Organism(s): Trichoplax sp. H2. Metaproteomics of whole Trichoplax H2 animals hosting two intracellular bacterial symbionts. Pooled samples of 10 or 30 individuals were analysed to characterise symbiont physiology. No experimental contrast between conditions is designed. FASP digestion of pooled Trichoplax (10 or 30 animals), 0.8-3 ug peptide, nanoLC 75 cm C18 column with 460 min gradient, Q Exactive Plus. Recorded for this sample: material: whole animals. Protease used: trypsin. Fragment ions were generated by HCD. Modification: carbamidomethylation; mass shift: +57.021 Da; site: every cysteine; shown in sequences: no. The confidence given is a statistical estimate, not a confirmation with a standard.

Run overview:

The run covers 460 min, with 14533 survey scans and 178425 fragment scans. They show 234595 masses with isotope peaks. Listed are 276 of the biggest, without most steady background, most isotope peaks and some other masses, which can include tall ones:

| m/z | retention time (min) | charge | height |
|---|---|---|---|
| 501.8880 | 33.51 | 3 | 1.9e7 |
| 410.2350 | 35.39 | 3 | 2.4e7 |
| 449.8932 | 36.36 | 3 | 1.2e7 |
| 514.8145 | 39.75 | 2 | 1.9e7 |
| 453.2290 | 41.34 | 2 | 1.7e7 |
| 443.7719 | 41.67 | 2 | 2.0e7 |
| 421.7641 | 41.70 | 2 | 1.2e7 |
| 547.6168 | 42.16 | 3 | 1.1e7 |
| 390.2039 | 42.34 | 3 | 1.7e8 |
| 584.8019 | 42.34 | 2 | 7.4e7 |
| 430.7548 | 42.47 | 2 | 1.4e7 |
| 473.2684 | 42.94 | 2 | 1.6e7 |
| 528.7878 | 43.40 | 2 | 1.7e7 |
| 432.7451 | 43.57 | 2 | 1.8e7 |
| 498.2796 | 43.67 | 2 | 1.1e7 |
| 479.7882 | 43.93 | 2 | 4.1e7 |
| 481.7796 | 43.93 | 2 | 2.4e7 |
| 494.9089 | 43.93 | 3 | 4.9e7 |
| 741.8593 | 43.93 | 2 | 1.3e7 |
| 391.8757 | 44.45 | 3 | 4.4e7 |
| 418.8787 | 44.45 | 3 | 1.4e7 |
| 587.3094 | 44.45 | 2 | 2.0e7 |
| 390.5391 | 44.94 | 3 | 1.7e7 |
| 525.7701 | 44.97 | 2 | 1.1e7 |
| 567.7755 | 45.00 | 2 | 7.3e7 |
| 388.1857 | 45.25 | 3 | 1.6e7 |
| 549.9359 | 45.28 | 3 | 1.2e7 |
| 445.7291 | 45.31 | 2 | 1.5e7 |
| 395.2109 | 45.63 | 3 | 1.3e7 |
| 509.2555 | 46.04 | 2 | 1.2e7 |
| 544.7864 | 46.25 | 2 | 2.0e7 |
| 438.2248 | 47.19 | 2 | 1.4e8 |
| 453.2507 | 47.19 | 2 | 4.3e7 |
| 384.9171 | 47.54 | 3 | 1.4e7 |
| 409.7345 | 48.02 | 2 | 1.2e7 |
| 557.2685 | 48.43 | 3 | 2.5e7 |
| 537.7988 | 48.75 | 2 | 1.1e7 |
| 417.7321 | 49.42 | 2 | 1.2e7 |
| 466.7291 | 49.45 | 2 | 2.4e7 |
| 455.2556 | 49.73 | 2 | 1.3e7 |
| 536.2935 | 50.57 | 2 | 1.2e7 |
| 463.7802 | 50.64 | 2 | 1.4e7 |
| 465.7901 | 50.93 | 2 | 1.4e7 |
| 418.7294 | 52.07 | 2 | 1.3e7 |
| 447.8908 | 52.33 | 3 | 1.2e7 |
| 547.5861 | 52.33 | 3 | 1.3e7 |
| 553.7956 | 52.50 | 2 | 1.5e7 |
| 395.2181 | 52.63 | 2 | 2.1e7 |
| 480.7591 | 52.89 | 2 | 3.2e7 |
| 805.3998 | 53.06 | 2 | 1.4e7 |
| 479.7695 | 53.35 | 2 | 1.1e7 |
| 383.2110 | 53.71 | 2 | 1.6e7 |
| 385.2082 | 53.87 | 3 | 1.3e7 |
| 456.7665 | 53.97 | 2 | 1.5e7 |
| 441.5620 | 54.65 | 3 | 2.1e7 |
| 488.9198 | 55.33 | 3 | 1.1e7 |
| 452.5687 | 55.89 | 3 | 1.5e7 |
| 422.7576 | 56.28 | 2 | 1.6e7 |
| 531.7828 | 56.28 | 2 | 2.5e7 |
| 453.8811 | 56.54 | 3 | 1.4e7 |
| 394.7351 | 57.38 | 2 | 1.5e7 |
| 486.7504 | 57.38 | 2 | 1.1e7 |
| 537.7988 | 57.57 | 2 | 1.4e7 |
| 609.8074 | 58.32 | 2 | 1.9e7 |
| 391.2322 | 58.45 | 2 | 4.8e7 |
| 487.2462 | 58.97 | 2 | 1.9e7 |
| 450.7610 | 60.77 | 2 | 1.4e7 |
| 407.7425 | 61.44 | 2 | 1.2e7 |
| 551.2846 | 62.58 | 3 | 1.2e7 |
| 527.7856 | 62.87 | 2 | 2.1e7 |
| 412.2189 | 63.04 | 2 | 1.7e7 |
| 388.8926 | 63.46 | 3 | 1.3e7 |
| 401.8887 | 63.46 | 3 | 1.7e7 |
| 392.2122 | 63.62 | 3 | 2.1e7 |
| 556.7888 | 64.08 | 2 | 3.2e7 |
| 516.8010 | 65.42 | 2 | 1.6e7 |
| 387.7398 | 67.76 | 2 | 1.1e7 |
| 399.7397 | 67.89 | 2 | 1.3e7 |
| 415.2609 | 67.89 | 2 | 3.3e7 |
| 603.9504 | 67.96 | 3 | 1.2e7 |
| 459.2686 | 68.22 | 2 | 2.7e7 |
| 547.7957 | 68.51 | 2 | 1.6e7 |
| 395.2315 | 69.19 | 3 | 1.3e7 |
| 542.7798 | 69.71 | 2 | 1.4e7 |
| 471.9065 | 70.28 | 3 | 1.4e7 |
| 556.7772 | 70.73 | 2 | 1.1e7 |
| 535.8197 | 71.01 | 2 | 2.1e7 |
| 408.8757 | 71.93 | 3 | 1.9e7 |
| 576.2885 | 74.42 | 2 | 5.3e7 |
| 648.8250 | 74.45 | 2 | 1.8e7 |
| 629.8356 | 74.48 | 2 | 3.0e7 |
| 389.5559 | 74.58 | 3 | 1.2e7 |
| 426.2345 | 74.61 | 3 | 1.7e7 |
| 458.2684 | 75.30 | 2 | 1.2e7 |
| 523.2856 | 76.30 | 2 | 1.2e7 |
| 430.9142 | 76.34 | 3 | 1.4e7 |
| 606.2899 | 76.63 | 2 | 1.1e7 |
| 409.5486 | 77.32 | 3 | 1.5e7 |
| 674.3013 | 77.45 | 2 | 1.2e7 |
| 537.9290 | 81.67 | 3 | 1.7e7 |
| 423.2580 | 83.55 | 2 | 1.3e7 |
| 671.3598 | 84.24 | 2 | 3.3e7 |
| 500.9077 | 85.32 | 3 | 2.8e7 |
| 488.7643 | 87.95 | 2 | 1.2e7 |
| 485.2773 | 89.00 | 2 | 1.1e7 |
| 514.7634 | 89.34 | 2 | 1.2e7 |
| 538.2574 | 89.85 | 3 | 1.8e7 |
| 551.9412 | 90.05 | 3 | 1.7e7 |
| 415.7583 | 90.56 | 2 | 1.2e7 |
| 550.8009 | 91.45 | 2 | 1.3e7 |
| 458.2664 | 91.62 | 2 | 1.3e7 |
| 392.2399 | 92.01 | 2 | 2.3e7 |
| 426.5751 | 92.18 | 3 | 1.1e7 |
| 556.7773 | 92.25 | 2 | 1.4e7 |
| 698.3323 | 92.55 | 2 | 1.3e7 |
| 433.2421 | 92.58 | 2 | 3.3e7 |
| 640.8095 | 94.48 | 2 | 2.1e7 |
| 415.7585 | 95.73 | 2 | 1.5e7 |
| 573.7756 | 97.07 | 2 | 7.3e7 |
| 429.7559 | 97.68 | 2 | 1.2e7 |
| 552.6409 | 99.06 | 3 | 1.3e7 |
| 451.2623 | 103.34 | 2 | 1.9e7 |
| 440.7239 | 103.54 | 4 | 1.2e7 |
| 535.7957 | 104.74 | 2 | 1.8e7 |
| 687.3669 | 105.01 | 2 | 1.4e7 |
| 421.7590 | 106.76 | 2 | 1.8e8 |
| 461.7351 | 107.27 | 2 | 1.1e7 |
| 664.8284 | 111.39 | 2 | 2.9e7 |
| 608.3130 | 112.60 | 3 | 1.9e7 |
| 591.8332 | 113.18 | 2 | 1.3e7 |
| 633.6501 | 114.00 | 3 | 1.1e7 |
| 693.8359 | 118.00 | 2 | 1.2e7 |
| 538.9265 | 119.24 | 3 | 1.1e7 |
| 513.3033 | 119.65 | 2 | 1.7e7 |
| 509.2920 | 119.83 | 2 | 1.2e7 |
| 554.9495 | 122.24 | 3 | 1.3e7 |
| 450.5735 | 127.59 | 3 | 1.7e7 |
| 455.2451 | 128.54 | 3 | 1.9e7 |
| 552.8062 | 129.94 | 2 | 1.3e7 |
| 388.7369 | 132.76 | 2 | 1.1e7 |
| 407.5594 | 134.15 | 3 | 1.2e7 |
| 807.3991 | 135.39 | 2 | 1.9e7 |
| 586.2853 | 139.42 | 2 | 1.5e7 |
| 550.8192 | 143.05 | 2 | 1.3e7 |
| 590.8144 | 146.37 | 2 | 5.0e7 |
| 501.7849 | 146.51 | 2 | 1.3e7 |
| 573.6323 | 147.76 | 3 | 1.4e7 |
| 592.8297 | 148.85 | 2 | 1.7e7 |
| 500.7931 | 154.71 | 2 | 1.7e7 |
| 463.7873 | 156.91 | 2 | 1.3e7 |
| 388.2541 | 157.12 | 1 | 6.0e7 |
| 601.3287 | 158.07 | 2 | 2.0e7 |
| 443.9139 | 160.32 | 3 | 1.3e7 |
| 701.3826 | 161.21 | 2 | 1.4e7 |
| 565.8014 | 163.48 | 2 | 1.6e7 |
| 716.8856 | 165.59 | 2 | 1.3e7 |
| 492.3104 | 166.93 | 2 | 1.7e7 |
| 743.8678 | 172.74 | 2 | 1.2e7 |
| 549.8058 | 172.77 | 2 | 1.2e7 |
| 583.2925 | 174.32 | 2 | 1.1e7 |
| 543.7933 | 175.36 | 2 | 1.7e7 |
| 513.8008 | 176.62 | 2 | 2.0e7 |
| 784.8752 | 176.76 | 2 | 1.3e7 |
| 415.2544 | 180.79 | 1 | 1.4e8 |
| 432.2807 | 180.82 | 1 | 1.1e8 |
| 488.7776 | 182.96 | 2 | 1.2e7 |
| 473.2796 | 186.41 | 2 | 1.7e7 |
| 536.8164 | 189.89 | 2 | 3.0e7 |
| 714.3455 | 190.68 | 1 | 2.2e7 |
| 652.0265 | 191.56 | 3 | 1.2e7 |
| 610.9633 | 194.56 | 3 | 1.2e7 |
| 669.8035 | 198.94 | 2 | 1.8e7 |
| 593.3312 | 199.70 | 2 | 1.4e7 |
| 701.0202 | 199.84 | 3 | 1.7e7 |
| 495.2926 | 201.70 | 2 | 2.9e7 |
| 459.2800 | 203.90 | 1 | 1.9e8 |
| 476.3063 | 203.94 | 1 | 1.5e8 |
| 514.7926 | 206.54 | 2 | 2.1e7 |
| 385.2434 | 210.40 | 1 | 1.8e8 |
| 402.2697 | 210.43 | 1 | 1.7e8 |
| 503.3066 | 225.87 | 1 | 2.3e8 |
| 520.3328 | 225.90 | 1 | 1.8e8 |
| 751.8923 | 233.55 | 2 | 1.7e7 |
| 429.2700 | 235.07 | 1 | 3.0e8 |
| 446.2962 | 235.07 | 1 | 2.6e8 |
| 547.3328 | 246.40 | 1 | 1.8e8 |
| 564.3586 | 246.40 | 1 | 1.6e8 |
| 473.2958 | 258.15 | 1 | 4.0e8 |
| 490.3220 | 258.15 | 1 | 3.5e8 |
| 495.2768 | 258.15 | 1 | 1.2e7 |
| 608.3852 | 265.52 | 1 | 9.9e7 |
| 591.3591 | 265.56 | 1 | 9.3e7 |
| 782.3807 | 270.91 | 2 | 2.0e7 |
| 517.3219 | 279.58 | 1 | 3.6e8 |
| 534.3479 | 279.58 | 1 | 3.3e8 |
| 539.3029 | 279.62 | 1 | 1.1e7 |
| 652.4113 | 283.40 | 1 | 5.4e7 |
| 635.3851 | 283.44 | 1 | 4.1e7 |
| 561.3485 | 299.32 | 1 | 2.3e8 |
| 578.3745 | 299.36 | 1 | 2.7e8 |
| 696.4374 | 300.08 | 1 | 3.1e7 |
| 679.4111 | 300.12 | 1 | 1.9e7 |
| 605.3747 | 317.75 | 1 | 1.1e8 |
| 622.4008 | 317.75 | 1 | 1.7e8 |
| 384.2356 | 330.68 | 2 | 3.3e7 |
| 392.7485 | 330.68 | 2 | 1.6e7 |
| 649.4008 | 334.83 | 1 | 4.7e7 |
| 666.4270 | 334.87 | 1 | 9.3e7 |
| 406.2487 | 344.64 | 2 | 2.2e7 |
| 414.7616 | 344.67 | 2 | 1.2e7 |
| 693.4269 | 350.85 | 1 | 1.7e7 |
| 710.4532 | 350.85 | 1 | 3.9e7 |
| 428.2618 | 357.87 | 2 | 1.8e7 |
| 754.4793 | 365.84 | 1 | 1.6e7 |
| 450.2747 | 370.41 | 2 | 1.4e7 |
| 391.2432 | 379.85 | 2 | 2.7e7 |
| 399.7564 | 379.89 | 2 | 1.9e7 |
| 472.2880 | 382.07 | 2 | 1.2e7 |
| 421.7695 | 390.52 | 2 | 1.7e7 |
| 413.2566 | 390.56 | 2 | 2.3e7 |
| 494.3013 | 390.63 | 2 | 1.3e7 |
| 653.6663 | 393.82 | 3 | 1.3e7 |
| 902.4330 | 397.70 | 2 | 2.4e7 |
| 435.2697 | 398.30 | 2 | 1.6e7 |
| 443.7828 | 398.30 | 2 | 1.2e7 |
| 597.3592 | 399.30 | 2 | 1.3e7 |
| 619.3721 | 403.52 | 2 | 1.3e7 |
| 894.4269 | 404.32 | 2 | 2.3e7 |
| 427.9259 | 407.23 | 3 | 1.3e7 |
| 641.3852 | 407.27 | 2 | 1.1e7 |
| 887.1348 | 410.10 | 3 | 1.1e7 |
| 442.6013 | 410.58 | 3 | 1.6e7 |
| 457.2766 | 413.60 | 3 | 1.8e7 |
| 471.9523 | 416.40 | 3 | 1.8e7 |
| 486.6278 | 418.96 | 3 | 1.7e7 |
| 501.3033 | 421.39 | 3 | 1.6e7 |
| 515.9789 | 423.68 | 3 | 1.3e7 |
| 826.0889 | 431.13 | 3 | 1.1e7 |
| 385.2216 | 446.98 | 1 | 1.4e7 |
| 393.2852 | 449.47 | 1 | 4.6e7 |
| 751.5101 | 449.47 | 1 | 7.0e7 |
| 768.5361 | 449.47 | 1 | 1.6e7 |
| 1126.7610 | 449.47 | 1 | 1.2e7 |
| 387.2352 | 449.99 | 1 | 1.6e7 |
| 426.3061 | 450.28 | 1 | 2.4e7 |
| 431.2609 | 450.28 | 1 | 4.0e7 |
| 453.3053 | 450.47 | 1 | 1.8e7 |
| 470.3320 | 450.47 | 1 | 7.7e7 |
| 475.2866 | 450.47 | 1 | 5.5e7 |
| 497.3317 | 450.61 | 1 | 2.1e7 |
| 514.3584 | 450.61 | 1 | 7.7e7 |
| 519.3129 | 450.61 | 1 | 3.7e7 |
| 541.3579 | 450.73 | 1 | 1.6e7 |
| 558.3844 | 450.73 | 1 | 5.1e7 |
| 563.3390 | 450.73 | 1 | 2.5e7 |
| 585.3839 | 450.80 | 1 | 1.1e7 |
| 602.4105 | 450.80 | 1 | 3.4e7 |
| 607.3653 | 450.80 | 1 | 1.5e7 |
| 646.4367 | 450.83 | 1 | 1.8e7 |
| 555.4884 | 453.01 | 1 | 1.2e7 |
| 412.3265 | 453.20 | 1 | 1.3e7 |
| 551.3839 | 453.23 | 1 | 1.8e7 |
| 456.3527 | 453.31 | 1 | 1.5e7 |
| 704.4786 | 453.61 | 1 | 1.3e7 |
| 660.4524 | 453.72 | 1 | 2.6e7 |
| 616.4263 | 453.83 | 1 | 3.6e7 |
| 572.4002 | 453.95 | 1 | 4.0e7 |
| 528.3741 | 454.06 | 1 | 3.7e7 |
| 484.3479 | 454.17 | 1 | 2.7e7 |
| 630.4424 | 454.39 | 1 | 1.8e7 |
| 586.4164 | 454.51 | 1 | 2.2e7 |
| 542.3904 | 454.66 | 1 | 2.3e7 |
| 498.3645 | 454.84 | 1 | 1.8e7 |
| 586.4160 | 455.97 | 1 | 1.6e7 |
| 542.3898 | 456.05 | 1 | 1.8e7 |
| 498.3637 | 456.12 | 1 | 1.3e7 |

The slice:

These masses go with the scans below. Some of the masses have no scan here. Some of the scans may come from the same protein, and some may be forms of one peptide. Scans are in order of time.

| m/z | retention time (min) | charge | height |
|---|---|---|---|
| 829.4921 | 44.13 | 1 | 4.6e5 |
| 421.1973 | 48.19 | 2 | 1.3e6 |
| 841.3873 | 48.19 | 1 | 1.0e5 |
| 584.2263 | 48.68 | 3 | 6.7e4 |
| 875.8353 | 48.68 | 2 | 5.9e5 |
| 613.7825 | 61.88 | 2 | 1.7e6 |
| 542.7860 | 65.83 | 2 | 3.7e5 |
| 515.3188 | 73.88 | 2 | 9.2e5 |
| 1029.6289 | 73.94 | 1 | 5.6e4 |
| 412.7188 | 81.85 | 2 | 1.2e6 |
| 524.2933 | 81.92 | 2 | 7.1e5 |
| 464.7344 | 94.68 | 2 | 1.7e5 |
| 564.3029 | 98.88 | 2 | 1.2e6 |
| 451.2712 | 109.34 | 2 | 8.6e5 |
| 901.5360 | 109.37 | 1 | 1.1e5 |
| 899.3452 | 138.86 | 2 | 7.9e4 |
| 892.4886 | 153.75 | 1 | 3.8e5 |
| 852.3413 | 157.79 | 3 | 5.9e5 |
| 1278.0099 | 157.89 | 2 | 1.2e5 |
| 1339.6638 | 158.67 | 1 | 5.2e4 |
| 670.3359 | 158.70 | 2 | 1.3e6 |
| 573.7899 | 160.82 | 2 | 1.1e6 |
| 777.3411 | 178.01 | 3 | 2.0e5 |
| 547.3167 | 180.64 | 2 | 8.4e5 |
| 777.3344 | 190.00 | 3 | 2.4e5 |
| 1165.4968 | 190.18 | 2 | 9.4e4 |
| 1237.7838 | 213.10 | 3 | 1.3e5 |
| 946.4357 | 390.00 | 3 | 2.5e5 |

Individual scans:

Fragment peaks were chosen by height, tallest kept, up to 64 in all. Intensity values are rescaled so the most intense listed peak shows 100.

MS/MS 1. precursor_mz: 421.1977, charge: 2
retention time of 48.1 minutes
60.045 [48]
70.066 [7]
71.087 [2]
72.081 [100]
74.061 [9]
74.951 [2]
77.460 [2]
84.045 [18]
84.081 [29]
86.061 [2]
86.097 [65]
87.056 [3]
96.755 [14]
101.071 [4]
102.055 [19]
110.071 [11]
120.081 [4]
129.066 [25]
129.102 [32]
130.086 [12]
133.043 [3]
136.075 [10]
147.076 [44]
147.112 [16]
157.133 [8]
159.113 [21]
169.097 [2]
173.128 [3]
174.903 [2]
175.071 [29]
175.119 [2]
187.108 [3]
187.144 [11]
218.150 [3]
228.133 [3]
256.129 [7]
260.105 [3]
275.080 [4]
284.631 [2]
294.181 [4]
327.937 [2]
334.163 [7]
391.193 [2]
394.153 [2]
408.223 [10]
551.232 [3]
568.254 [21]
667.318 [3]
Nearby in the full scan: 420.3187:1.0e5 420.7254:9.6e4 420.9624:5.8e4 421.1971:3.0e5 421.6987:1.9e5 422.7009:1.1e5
Proposed peptide: SSVCNFK (confidence 0.99)
Source protein: MAM domain-containing protein (TRIADDRAFT_64188, B3S5U0, Trichoplax adhaerens)
Peak annotations: 60.045: a(1) | 72.081: V immonium | 84.081: K-NH3 immonium | 87.056: N immonium | 120.081: F immonium | 129.102: y(1)-H2O | 130.086: y(1)-NH3 | 133.043: C(cam) immonium | 147.076: a(2) | 147.112: y(1) | 159.113: SV-CO internal | 169.097: SV-H2O internal | 175.071: b(2) | 187.108: SV internal | 256.129: b(3)-H2O | 260.105: VC internal | 275.080: CN internal | 284.631: y(4) 2+ | 294.181: y(2) | 334.163: y(5) 2+ | 391.193: y(3)-NH3 | 408.223: y(3) | 551.232: y(4)-NH3 | 568.254: y(4) | 667.318: y(5)

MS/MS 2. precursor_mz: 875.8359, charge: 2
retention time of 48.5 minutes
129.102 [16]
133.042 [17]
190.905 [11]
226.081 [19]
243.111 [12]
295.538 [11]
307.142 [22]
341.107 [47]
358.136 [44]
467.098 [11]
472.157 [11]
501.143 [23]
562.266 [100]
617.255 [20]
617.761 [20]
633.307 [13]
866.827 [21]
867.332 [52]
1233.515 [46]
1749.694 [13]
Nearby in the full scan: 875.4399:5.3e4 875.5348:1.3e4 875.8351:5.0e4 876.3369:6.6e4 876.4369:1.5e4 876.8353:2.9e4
Proposed peptide: QNDCPDGSDEAPSACK (confidence 0.90)
Source protein: MAM domain-containing protein (TRIADDRAFT_64188, B3S5U0, Trichoplax adhaerens)
Peak annotations: 129.102: y(1)-H2O | 133.042: C(cam) immonium | 226.081: b(2)-NH3 | 243.111: b(2) | 307.142: y(2) | 341.107: b(3)-NH3 | 358.136: b(3) | 501.143: b(4)-NH3 | 562.266: y(5) | 617.255: y(12) 2+ | 617.761: y(12) 2+ isotope | 633.307: y(6) | 866.827: p-H2O 2+ | 867.332: p-NH3 2+ | 1233.515: y(12)

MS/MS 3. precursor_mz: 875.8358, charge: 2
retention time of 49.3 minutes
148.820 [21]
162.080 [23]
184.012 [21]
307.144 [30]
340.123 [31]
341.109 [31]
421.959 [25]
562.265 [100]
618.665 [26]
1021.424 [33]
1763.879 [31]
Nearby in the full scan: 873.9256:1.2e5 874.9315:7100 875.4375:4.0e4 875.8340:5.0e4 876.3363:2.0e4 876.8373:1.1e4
Proposed peptide: QNDCPDGSDEAPSACK (confidence 0.60); or other (confidence 0.40)
Source protein: MAM domain-containing protein (TRIADDRAFT_64188, B3S5U0, Trichoplax adhaerens), if the peptide is right
Peak annotations: 307.144: y(2) | 340.123: b(3)-H2O | 341.109: b(3)-NH3 | 562.265: y(5) | 1021.424: y(10)

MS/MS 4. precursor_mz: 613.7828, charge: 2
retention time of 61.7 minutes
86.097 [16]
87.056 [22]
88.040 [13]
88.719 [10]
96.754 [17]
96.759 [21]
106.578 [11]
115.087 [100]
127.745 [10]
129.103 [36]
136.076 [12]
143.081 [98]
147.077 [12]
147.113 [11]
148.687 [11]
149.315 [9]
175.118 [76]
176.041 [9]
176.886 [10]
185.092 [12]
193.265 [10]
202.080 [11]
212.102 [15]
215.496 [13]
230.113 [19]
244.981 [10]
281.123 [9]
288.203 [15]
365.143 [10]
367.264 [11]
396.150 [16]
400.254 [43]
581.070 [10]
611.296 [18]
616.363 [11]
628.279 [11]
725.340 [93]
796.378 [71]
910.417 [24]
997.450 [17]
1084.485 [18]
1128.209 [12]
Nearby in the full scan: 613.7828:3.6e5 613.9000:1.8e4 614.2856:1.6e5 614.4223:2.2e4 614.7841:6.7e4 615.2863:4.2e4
Proposed peptide: AASSNANCYLR (confidence 0.99)
Source protein: MAM domain-containing protein (TRIADDRAFT_64188, B3S5U0, Trichoplax adhaerens)
Peak annotations: 86.097: L/I immonium | 87.056: N immonium | 115.087: a(2) | 136.076: Y immonium | 143.081: b(2) | 175.118: y(1) | 202.080: SN internal | 212.102: b(3)-H2O | 230.113: b(3) | 288.203: y(2) | 611.296: y(4) | 725.340: y(5) | 796.378: y(6) | 910.417: y(7) | 997.450: y(8) | 1084.485: y(9)

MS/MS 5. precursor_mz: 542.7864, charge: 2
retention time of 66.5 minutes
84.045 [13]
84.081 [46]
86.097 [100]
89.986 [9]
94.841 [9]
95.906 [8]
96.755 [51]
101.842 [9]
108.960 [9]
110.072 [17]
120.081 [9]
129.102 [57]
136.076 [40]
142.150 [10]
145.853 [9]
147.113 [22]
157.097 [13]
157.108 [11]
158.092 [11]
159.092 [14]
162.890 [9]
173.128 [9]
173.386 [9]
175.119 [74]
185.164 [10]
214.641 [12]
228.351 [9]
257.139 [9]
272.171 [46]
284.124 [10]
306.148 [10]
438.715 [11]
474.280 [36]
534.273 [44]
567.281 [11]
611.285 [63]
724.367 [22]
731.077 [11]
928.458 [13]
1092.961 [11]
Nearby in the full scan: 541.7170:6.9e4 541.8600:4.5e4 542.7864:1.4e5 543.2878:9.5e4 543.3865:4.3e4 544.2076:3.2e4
Proposed peptide: RGPQGDIWR (confidence 0.70); or other (confidence 0.30)
Source protein: MAM domain-containing protein (TRIADDRAFT_64188, B3S5U0, Trichoplax adhaerens), if the peptide is right
Peak annotations: 84.045: Q-NH3 immonium | 86.097: L/I immonium | 157.108: y(1)-H2O | 158.092: y(1)-NH3 | 159.092: W immonium | 175.119: y(1) | 306.148: b(6) 2+ | 474.280: y(3) | 534.273: p-NH3 2+ | 611.285: b(6) | 724.367: b(7) | 928.458: y(8)

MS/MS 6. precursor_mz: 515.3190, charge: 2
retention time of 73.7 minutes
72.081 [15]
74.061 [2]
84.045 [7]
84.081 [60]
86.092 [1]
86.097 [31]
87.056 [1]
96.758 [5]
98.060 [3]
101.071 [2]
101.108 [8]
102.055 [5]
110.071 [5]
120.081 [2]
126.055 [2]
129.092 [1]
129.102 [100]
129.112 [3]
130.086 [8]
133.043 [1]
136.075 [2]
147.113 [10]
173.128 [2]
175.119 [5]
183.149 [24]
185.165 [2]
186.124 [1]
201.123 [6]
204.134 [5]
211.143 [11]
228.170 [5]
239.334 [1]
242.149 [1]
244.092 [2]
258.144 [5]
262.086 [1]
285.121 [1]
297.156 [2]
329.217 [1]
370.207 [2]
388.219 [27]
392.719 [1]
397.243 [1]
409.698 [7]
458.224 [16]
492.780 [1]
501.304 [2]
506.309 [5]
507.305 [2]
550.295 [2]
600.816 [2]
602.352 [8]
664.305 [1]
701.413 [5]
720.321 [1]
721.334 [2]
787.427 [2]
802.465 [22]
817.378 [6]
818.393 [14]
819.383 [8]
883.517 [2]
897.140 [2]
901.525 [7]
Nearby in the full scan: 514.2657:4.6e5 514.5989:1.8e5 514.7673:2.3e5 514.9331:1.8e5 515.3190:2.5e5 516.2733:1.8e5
Proposed peptide: KVTVTLPSGK (confidence 0.99)
Source protein: MAM domain-containing protein (TRIADDRAFT_64188, B3S5U0, Trichoplax adhaerens)
Peak annotations: 72.081: V immonium | 74.061: T immonium | 84.081: K-NH3 immonium | 86.097: L/I immonium | 101.108: a(1) | 129.102: y(1)-H2O | 130.086: y(1)-NH3 | 147.113: y(1) | 186.124: y(2)-H2O | 204.134: y(2) | 211.143: b(2)-NH3 | 228.170: b(2) | 242.149: y(5)-H2O 2+ | 329.217: b(3) | 370.207: y(4)-H2O | 388.219: y(4) | 501.304: y(5) | 506.309: p-H2O 2+ | 602.352: y(6) | 701.413: y(7) | 802.465: y(8) | 883.517: b(9) | 901.525: y(9)

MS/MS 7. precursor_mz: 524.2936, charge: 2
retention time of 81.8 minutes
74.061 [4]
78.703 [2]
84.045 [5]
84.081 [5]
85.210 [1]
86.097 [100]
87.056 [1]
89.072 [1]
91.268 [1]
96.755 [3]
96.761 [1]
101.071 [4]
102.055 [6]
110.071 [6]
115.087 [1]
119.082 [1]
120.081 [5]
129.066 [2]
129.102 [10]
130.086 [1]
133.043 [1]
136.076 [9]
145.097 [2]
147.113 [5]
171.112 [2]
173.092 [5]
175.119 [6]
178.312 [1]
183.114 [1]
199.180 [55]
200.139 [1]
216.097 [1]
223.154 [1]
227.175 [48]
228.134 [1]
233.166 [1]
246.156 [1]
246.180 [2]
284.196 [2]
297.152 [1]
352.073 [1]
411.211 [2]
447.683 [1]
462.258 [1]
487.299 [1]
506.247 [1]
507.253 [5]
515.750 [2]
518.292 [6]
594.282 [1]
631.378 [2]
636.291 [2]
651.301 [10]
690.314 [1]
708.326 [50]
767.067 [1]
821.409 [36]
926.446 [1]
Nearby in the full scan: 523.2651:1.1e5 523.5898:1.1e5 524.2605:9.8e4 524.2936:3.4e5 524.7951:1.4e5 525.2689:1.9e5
Proposed peptide: ILIGGSTGSSR (confidence 0.99)
Source protein: MAM domain-containing protein (TRIADDRAFT_64188, B3S5U0, Trichoplax adhaerens)
Peak annotations: 74.061: T immonium | 86.097: L/I immonium | 171.112: IG internal | 175.119: y(1) | 199.180: a(2) | 227.175: b(2) | 228.134: IGG internal | 284.196: LIG internal | 411.211: y(9) 2+ | 507.253: y(5) | 594.282: y(6) | 651.301: y(7) | 690.314: y(8)-H2O | 708.326: y(8) | 821.409: y(9)

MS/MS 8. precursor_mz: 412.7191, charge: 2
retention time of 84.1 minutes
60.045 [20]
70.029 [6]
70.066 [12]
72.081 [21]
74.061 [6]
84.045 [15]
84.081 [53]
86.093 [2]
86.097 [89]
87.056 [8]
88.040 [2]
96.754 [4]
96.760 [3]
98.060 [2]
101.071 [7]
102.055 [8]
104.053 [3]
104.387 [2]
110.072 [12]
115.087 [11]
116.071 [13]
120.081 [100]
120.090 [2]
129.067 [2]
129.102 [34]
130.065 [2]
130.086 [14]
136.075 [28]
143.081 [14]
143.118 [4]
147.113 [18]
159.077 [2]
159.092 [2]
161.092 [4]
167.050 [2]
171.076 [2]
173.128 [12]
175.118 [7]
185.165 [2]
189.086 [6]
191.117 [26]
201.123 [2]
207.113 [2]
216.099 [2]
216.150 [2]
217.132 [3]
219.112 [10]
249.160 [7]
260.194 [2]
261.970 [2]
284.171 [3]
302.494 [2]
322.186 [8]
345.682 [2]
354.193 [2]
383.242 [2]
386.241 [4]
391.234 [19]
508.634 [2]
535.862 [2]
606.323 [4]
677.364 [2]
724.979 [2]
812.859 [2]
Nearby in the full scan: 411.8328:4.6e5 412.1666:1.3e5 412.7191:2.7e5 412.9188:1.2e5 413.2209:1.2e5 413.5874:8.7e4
Proposed peptide: FASQPFK (confidence 0.85); or other (confidence 0.15)
Source protein: MAM domain-containing protein (TRIADDRAFT_64188, B3S5U0, Trichoplax adhaerens)
Peak annotations: 60.045: S immonium | 70.066: P immonium | 84.045: Q-NH3 immonium | 84.081: K-NH3 immonium | 101.071: Q immonium | 120.081: F immonium | 129.102: y(1)-H2O | 130.086: y(1)-NH3 | 147.113: y(1) | 191.117: a(2) | 219.112: b(2) | 391.234: y(3) | 606.323: y(5) | 677.364: y(6)

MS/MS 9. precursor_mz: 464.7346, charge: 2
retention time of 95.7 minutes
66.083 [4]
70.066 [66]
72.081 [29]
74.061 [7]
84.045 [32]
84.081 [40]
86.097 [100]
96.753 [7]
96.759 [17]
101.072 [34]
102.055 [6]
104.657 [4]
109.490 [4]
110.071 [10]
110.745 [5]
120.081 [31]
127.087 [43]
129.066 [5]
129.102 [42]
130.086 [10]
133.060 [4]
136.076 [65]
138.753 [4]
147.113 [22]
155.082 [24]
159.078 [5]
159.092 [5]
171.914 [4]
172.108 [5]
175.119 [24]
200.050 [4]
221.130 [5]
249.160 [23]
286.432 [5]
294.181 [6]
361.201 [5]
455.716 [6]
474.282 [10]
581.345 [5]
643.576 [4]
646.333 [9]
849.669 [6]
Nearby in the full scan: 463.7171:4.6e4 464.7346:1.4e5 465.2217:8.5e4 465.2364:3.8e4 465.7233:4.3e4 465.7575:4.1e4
Proposed peptide: GPQGDIWR (confidence 0.98)
Source protein: MAM domain-containing protein (TRIADDRAFT_64188, B3S5U0, Trichoplax adhaerens)
Peak annotations: 70.066: P immonium | 84.045: Q-NH3 immonium | 86.097: L/I immonium | 101.072: Q immonium | 127.087: a(2) | 155.082: b(2) | 159.092: W immonium | 175.119: y(1) | 361.201: y(2) | 474.282: y(3) | 646.333: y(5)

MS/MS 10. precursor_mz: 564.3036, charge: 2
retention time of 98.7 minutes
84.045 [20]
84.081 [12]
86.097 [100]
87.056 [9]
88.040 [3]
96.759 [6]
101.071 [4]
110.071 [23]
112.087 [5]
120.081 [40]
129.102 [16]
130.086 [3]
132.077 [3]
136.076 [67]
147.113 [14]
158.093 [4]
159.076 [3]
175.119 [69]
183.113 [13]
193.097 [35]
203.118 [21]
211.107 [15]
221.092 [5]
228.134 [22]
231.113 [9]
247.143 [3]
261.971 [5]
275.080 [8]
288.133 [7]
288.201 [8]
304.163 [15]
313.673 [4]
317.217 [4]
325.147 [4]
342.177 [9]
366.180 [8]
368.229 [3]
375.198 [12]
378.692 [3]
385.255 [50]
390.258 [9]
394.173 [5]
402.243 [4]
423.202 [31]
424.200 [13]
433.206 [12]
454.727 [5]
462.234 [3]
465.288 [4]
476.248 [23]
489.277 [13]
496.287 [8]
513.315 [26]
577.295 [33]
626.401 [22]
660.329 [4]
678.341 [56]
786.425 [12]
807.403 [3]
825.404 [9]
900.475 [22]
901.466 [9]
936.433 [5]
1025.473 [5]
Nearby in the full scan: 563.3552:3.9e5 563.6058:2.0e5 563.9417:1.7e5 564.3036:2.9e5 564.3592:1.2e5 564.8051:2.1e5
Proposed peptide: LNNCIQPIR (confidence 0.99)
Source protein: MAM domain-containing protein (TRIADDRAFT_64188, B3S5U0, Trichoplax adhaerens)
Peak annotations: 84.045: Q-NH3 immonium | 86.097: L/I immonium | 87.056: N immonium | 101.071: Q immonium | 112.087: R-NH3 immonium | 158.093: y(1)-NH3 | 175.119: y(1) | 211.107: b(2)-NH3 | 228.134: b(2) | 288.201: y(2) | 325.147: b(3)-NH3 | 342.177: b(3) | 368.229: y(3)-NH3 | 385.255: y(3) | 496.287: y(4)-NH3 | 513.315: y(4) | 626.401: y(5) | 786.425: y(6) | 900.475: y(7)

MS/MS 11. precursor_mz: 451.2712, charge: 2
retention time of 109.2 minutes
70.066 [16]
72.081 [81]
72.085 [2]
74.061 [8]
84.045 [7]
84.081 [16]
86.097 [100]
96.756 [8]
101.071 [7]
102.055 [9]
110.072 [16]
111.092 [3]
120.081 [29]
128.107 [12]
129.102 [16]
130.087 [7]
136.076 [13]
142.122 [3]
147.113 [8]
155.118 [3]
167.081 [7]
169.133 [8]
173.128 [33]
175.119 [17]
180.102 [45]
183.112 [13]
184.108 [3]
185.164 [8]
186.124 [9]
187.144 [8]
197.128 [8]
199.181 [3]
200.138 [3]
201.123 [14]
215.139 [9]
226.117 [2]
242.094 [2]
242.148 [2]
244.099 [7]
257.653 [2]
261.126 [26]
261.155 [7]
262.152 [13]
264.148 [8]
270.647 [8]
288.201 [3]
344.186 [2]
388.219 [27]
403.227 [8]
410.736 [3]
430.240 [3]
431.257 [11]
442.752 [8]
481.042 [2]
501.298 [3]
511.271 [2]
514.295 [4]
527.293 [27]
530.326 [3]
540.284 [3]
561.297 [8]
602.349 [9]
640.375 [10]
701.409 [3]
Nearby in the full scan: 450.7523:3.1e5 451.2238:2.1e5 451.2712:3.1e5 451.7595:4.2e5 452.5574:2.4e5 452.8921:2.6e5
Compared with scan 6, the neutral mass is about 128.10 Da lighter. The peaks in common include scan 6's y(1), y(4), y(5), y(6) and y(7). Shifted by that mass: scan 6's b(3) to 201.123 (b(2) here).
Proposed peptide: VTVTLPSGK (confidence 0.99)
Source protein: MAM domain-containing protein (TRIADDRAFT_64188, B3S5U0, Trichoplax adhaerens)
Peak annotations: 70.066: P immonium | 72.081: V immonium | 74.061: T immonium | 84.081: K-NH3 immonium | 86.097: L/I immonium | 129.102: y(1)-H2O | 130.087: y(1)-NH3 | 147.113: y(1) | 173.128: a(2) | 183.112: b(2)-H2O | 186.124: y(2)-H2O | 187.144: TL-CO internal | 197.128: TL-H2O internal | 201.123: b(2) | 215.139: TL internal | 242.148: y(5)-H2O 2+ | 388.219: y(4) | 442.752: p-NH3 2+ | 501.298: y(5) | 602.349: y(6) | 701.409: y(7)

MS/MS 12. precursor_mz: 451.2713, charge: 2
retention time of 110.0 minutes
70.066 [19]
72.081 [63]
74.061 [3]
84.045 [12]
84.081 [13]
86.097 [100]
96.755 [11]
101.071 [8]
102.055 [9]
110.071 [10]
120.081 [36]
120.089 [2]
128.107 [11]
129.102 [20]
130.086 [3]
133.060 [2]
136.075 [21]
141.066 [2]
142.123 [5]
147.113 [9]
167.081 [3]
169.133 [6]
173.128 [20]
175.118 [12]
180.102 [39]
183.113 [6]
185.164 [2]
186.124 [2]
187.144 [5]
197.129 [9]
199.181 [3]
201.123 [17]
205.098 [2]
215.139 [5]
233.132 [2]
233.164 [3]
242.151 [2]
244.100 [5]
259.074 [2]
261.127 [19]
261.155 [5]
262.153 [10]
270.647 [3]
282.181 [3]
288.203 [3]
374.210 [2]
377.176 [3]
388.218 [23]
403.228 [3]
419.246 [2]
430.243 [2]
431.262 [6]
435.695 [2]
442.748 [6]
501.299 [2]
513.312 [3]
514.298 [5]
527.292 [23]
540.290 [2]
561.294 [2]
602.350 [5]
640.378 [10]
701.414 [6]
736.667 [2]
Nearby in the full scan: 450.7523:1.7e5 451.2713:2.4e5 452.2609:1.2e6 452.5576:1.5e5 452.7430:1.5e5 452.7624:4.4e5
Same precursor as scan 11. Shared peaks include that scan's b(2), y(1), y(4), y(5), y(6) and y(7).
Proposed peptide: VTVTLPSGK (confidence 0.99)
Source protein: MAM domain-containing protein (TRIADDRAFT_64188, B3S5U0, Trichoplax adhaerens)
Peak annotations: 70.066: P immonium | 72.081: V immonium | 74.061: T immonium | 84.081: K-NH3 immonium | 86.097: L/I immonium | 129.102: y(1)-H2O | 130.086: y(1)-NH3 | 147.113: y(1) | 173.128: a(2) | 183.113: b(2)-H2O | 186.124: y(2)-H2O | 187.144: TL-CO internal | 197.129: TL-H2O internal | 201.123: b(2) | 215.139: TL internal | 242.151: y(5)-H2O 2+ | 282.181: b(3)-H2O | 388.218: y(4) | 501.299: y(5) | 602.350: y(6) | 701.414: y(7)

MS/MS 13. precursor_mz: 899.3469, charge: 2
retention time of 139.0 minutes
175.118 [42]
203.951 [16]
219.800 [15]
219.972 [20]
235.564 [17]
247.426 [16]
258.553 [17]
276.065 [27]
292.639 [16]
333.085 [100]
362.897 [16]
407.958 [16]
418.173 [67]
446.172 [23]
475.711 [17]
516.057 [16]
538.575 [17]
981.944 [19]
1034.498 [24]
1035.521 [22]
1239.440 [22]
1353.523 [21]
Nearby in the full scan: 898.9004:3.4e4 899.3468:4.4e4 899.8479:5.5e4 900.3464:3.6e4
Proposed peptide: CDGIIDCNNAMDEDR (confidence 0.90)
Source protein: MAM domain-containing protein (TRIADDRAFT_64188, B3S5U0, Trichoplax adhaerens)
Peak annotations: 175.118: y(1) | 276.065: b(2) | 333.085: b(3) | 418.173: a(4) | 446.172: b(4) | 1239.440: y(10)

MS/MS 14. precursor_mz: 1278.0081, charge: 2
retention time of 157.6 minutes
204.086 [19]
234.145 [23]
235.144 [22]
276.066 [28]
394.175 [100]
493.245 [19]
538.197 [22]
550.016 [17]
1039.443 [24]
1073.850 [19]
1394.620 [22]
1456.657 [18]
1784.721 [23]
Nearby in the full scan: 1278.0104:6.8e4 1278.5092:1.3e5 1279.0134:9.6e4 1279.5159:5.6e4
Proposed peptide: YVCDYANDCGGLQDETNSVCSK (confidence 0.90)
Source protein: MAM domain-containing protein (TRIADDRAFT_64188, B3S5U0, Trichoplax adhaerens)
Peak annotations: 234.145: y(2) | 235.144: a(2) | 276.066: CD internal | 394.175: y(3) | 493.245: y(4) | 538.197: b(4) | 1039.443: y(9) | 1394.620: y(13)

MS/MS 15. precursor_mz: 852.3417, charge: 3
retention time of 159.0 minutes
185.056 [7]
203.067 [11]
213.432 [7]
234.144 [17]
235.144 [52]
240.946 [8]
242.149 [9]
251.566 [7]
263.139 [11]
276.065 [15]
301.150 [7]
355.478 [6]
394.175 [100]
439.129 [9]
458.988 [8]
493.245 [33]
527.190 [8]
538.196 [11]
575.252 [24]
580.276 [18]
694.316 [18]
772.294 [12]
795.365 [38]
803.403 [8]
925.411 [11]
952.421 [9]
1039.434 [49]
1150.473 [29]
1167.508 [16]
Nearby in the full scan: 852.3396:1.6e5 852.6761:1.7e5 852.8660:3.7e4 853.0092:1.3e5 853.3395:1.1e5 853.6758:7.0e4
Same neutral mass as scan 14, in a different charge state. Recurring here: that scan's b(4), y(2), y(3), y(4) and y(9).
Proposed peptide: YVCDYANDCGGLQDETNSVCSK (confidence 0.99)
Source protein: MAM domain-containing protein (TRIADDRAFT_64188, B3S5U0, Trichoplax adhaerens)
Peak annotations: 234.144: y(2) | 235.144: a(2) | 242.149: LQ internal | 263.139: b(2) | 276.065: CD internal | 301.150: NSV internal | 394.175: y(3) | 439.129: CDY internal | 493.245: y(4) | 538.196: b(4) | 575.252: y(10)-H2O 2+ | 580.276: y(5) | 694.316: y(6) | 772.294: b(6) | 795.365: y(7) | 1039.434: y(9) | 1150.473: y(10)-NH3

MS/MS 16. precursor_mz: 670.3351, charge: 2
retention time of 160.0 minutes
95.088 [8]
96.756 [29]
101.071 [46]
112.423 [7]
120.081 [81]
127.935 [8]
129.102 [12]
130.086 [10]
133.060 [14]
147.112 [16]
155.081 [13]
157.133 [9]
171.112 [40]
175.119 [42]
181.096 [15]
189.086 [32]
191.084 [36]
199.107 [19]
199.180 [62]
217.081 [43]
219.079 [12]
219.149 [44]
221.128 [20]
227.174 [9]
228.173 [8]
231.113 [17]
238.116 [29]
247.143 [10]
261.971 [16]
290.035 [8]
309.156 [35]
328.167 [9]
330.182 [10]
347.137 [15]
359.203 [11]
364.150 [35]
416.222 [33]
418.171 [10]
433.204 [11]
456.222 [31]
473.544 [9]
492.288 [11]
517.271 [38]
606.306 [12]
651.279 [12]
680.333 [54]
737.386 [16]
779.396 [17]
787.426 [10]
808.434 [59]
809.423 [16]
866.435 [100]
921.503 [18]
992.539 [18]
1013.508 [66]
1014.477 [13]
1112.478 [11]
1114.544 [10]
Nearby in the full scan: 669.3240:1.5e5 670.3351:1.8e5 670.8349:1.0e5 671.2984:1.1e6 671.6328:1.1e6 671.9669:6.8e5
Proposed peptide: AGPTFSVYTGPSR (confidence 0.99)
Source protein: MAM domain-containing protein (TRIADDRAFT_64188, B3S5U0, Trichoplax adhaerens)
Peak annotations: 101.071: a(2) | 120.081: F immonium | 155.081: GP internal | 171.112: PT-CO internal | 175.119: y(1) | 181.096: PT-H2O internal | 199.107: PT internal | 309.156: b(4)-H2O | 359.203: y(3) | 416.222: y(4) | 433.204: PTFS internal | 456.222: b(5)-H2O | 517.271: y(5) | 606.306: y(11) 2+ | 680.333: y(6) | 779.396: y(7) | 866.435: y(8) | 1013.508: y(9) | 1114.544: y(10)

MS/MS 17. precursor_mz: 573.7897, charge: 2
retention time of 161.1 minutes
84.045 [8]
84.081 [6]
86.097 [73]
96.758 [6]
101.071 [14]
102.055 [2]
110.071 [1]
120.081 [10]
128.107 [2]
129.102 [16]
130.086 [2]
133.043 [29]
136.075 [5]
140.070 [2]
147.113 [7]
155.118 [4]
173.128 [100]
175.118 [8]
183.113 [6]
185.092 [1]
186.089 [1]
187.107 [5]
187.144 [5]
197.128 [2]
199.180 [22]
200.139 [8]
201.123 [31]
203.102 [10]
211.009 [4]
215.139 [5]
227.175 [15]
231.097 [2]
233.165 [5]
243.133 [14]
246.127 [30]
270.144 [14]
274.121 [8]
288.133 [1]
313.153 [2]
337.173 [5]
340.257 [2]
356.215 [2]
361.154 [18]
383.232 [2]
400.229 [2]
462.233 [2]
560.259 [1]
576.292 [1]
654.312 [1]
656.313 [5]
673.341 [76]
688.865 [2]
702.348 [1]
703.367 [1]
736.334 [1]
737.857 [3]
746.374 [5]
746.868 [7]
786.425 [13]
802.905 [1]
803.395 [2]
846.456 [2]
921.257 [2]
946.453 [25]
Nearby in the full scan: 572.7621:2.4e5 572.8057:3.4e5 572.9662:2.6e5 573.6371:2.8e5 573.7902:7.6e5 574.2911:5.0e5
Proposed peptide: TVCIPNTWR (confidence 0.99)
Source protein: MAM domain-containing protein (TRIADDRAFT_64188, B3S5U0, Trichoplax adhaerens)
Peak annotations: 86.097: L/I immonium | 133.043: C(cam) immonium | 173.128: a(2) | 175.118: y(1) | 183.113: b(2)-H2O | 201.123: b(2) | 246.127: CI-CO internal | 274.121: CI internal | 288.133: TW internal | 313.153: PNT internal | 337.173: y(5) 2+ | 361.154: b(3) | 576.292: y(4) | 656.313: y(5)-NH3 | 673.341: y(5) | 786.425: y(6) | 946.453: y(7)

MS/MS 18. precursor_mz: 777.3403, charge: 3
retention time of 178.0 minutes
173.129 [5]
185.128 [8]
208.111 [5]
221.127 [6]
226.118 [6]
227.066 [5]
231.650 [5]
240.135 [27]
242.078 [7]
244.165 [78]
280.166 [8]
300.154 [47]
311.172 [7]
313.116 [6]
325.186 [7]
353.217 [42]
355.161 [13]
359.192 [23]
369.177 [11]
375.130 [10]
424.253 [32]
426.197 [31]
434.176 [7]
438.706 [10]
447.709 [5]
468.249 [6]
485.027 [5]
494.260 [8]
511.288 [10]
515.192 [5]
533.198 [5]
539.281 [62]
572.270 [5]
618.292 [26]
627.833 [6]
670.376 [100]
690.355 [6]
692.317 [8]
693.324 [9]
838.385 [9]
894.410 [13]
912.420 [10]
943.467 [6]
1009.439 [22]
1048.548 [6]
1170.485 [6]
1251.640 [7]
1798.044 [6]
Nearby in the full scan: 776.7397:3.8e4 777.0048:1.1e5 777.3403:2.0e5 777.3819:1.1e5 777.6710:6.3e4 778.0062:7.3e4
Proposed peptide: QPVCPQTTFTCGNGYCVDPK with an M+1 precursor (confidence 0.90)
Source protein: MAM domain-containing protein (TRIADDRAFT_64188, B3S5U0, Trichoplax adhaerens)
Peak annotations: 226.118: b(2) | 244.165: y(2) | 325.186: b(3) | 359.192: y(3) | 375.130: CVD internal | 618.292: y(5) | 692.317: b(6)-H2O | 693.324: b(6)-H2O isotope | 894.410: b(8)-H2O | 912.420: b(8) | 1009.439: y(9)

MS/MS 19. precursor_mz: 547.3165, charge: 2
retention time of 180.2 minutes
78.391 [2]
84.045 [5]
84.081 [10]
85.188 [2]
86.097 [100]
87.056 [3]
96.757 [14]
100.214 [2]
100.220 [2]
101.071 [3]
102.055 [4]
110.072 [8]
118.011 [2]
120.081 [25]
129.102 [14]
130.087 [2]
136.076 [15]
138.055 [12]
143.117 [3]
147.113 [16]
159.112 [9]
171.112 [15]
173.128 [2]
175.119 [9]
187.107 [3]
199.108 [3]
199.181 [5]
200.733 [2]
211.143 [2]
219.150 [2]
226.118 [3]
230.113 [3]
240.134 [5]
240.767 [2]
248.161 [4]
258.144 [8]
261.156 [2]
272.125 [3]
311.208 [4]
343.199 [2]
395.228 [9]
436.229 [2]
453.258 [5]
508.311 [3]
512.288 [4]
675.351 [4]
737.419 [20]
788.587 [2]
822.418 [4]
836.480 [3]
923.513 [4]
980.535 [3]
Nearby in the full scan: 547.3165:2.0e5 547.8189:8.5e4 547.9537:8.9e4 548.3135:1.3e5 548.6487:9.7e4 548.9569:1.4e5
Proposed peptide: LGSVTQIFTK (confidence 0.99)
Source protein: MAM domain-containing protein (TRIADDRAFT_64188, B3S5U0, Trichoplax adhaerens)
Peak annotations: 84.045: Q-NH3 immonium | 84.081: K-NH3 immonium | 86.097: L/I immonium | 101.071: Q immonium | 120.081: F immonium | 129.102: y(1)-H2O | 130.087: y(1)-NH3 | 143.117: a(2) | 147.113: y(1) | 159.112: SV-CO internal | 171.112: b(2) | 187.107: SV internal | 230.113: TQ internal | 240.134: b(3)-H2O | 248.161: y(2) | 258.144: b(3) | 343.199: TQI internal | 395.228: y(3) | 453.258: y(8)-H2O 2+ | 508.311: y(4) | 737.419: y(6) | 836.480: y(7) | 923.513: y(8) | 980.535: y(9)

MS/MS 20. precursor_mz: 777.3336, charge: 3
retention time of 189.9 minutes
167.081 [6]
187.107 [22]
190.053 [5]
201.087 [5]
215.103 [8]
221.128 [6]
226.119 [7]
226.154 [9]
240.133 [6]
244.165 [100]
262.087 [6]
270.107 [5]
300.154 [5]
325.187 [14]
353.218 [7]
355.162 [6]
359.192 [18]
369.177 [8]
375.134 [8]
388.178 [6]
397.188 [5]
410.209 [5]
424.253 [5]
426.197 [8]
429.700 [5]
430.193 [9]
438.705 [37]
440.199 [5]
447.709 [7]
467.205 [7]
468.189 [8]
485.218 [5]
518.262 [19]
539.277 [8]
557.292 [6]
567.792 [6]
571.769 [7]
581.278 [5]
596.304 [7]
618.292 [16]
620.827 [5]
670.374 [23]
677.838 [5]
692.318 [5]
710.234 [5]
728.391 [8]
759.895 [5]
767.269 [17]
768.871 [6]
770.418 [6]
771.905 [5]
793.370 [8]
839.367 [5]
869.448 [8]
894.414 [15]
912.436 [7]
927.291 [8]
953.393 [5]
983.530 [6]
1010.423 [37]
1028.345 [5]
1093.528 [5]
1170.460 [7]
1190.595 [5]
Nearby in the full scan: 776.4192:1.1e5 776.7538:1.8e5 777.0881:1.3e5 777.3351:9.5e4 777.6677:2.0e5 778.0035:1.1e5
Proposed peptide: QPVCPQTTFTCGN(+0.98)GYCVDPK (confidence 0.80); or other (confidence 0.20)
Source protein: MAM domain-containing protein (TRIADDRAFT_64188, B3S5U0, Trichoplax adhaerens), if the peptide is right
Peak annotations: 187.107: VD-CO internal | 215.103: VD internal | 226.119: b(2) | 226.154: y(2)-H2O | 244.165: y(2) | 262.087: TC internal | 325.187: b(3) | 359.192: y(3) | 375.134: CVD internal | 467.205: b(4)-H2O | 468.189: b(4)-NH3 | 485.218: b(4) | 618.292: y(5) | 692.318: b(6)-H2O | 793.370: b(7)-H2O | 894.414: b(8)-H2O | 953.393: y(8) | 1010.423: y(9) | 1170.460: y(10)

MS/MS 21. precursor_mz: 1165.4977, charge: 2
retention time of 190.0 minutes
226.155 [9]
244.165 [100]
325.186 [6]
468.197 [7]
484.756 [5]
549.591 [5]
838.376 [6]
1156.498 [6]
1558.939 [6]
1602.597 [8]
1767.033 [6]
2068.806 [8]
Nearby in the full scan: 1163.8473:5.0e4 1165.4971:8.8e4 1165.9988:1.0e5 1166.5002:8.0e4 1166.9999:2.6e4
Proposed peptide: QPVCPQTTFTCGN(+0.98)GYCVDPK (confidence 0.55); or other (confidence 0.45)
Source protein: MAM domain-containing protein (TRIADDRAFT_64188, B3S5U0, Trichoplax adhaerens), if the peptide is right
Peak annotations: 226.155: y(2)-H2O | 244.165: y(2) | 325.186: b(3) | 468.197: b(4)-NH3 | 838.376: y(7) | 1156.498: p-H2O 2+ | 2068.806: b(18)-H2O

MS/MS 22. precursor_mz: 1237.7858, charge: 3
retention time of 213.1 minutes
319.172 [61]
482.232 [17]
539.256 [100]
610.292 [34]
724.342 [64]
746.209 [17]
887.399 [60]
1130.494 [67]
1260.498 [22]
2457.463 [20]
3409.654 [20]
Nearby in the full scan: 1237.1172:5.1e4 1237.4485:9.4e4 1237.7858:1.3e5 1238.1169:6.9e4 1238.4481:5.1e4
Proposed peptide: NDCGDNSDEANCGTNCNFDTGTCGWYNAGYGSR with an M+2 precursor (confidence 0.55); or other (confidence 0.45)
Source protein: MAM domain-containing protein (TRIADDRAFT_64188, B3S5U0, Trichoplax adhaerens), if the peptide is right
Peak annotations: 319.172: y(3) | 482.232: y(4) | 539.256: y(5) | 610.292: y(6) | 724.342: y(7) | 746.209: b(7)-NH3 | 887.399: y(8) | 1130.494: y(10)

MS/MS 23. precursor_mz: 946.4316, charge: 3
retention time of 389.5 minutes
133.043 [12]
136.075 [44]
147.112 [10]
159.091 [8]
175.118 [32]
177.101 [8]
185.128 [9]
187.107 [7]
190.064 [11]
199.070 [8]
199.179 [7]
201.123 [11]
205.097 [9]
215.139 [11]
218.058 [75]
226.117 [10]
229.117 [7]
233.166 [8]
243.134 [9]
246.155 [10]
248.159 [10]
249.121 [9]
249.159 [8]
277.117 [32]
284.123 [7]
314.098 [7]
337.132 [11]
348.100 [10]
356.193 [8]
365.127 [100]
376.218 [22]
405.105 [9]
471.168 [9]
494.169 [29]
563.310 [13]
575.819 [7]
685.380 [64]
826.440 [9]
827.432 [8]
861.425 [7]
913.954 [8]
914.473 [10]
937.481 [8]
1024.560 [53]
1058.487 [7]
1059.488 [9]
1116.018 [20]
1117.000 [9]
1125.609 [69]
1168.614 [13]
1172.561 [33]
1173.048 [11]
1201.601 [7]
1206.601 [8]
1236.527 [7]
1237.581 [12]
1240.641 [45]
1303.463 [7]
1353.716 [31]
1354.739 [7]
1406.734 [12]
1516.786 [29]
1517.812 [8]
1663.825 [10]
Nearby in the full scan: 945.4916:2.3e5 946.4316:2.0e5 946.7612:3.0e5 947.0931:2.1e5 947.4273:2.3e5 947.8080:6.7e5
Proposed peptide: CGFELDECYFYLDTPNKPNWIR (confidence 0.99)
Source protein: MAM domain-containing protein (TRIADDRAFT_64188, B3S5U0, Trichoplax adhaerens)
Peak annotations: 133.043: a(1) | 136.075: Y immonium | 159.091: W immonium | 175.118: y(1) | 177.101: GF-CO internal | 190.064: a(2) | 201.123: LD-CO internal | 205.097: GF internal | 215.139: EL-CO internal | 218.058: b(2) | 229.117: LD internal | 243.134: EL internal | 249.121: FE-CO internal | 277.117: FE internal | 337.132: a(3) | 365.127: b(3) | 405.105: DEC internal | 471.168: CYF internal | 494.169: b(4) | 563.310: y(9) 2+ | 685.380: y(5) | 913.954: y(14) 2+ | 1024.560: y(8) | 1058.487: y(16) 2+ | 1116.018: y(17) 2+ | 1125.609: y(9) | 1172.561: y(18) 2+ | 1240.641: y(10) | 1303.463: b(10)-H2O | 1353.716: y(11) | 1516.786: y(12)

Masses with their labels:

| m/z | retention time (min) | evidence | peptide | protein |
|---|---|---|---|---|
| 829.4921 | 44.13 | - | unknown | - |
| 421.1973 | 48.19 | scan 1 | SSVCNFK | MAM domain-containing protein (B3S5U0) |
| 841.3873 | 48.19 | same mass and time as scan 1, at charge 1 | SSVCNFK | MAM domain-containing protein (B3S5U0) |
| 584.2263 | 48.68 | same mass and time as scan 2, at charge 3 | QNDCPDGSDEAPSACK | MAM domain-containing protein (B3S5U0) |
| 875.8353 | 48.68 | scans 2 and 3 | QNDCPDGSDEAPSACK | MAM domain-containing protein (B3S5U0) |
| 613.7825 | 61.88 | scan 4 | AASSNANCYLR | MAM domain-containing protein (B3S5U0) |
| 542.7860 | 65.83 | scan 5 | RGPQGDIWR (uncertain) | MAM domain-containing protein (B3S5U0), if the peptide is right |
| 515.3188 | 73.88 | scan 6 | KVTVTLPSGK | MAM domain-containing protein (B3S5U0) |
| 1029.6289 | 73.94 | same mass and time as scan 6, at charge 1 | KVTVTLPSGK | MAM domain-containing protein (B3S5U0) |
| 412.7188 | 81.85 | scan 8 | FASQPFK | MAM domain-containing protein (B3S5U0) |
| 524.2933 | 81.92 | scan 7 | ILIGGSTGSSR | MAM domain-containing protein (B3S5U0) |
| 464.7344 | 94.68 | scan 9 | GPQGDIWR | MAM domain-containing protein (B3S5U0) |
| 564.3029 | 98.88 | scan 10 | LNNCIQPIR | MAM domain-containing protein (B3S5U0) |
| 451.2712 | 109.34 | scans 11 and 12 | VTVTLPSGK | MAM domain-containing protein (B3S5U0) |
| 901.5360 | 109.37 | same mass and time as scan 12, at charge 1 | VTVTLPSGK | MAM domain-containing protein (B3S5U0) |
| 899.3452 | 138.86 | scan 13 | CDGIIDCNNAMDEDR | MAM domain-containing protein (B3S5U0) |
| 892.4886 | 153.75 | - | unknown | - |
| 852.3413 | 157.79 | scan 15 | YVCDYANDCGGLQDETNSVCSK | MAM domain-containing protein (B3S5U0) |
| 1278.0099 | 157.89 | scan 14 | YVCDYANDCGGLQDETNSVCSK | MAM domain-containing protein (B3S5U0) |
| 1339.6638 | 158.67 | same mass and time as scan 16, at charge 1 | AGPTFSVYTGPSR | MAM domain-containing protein (B3S5U0) |
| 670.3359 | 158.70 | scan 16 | AGPTFSVYTGPSR | MAM domain-containing protein (B3S5U0) |
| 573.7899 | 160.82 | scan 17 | TVCIPNTWR | MAM domain-containing protein (B3S5U0) |
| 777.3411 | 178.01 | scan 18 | QPVCPQTTFTCGNGYCVDPK with an M+1 precursor | MAM domain-containing protein (B3S5U0) |
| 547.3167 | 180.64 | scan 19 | LGSVTQIFTK | MAM domain-containing protein (B3S5U0) |
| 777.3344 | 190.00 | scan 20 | QPVCPQTTFTCGN(+0.98)GYCVDPK (uncertain) | MAM domain-containing protein (B3S5U0), if the peptide is right |
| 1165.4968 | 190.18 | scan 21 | QPVCPQTTFTCGN(+0.98)GYCVDPK (uncertain) | MAM domain-containing protein (B3S5U0), if the peptide is right |
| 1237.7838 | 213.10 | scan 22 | NDCGDNSDEANCGTNCNFDTGTCGWYNAGYGSR with an M+2 precursor (uncertain) | MAM domain-containing protein (B3S5U0), if the peptide is right |
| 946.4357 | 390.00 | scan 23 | CGFELDECYFYLDTPNKPNWIR | MAM domain-containing protein (B3S5U0) |

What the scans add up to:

- Scans 1, 2, 4, 6, 7, 8, 9, 10, 11, 12, 13, 14, 15, 16, 17, 18, 19 and 23: 16 peptides of MAM domain-containing protein (TRIADDRAFT_64188, B3S5U0, Trichoplax adhaerens). These scans cover residues 2984-2996, 3073-3090, 3350-3400, 3406-3427, 3466-3483, 3606-3612, 3765-3775, 3819-3834, 4030-4053 and 4135-4144 of its 4197 residues. Scans 3, 5, 20, 21 and 22 may belong here too.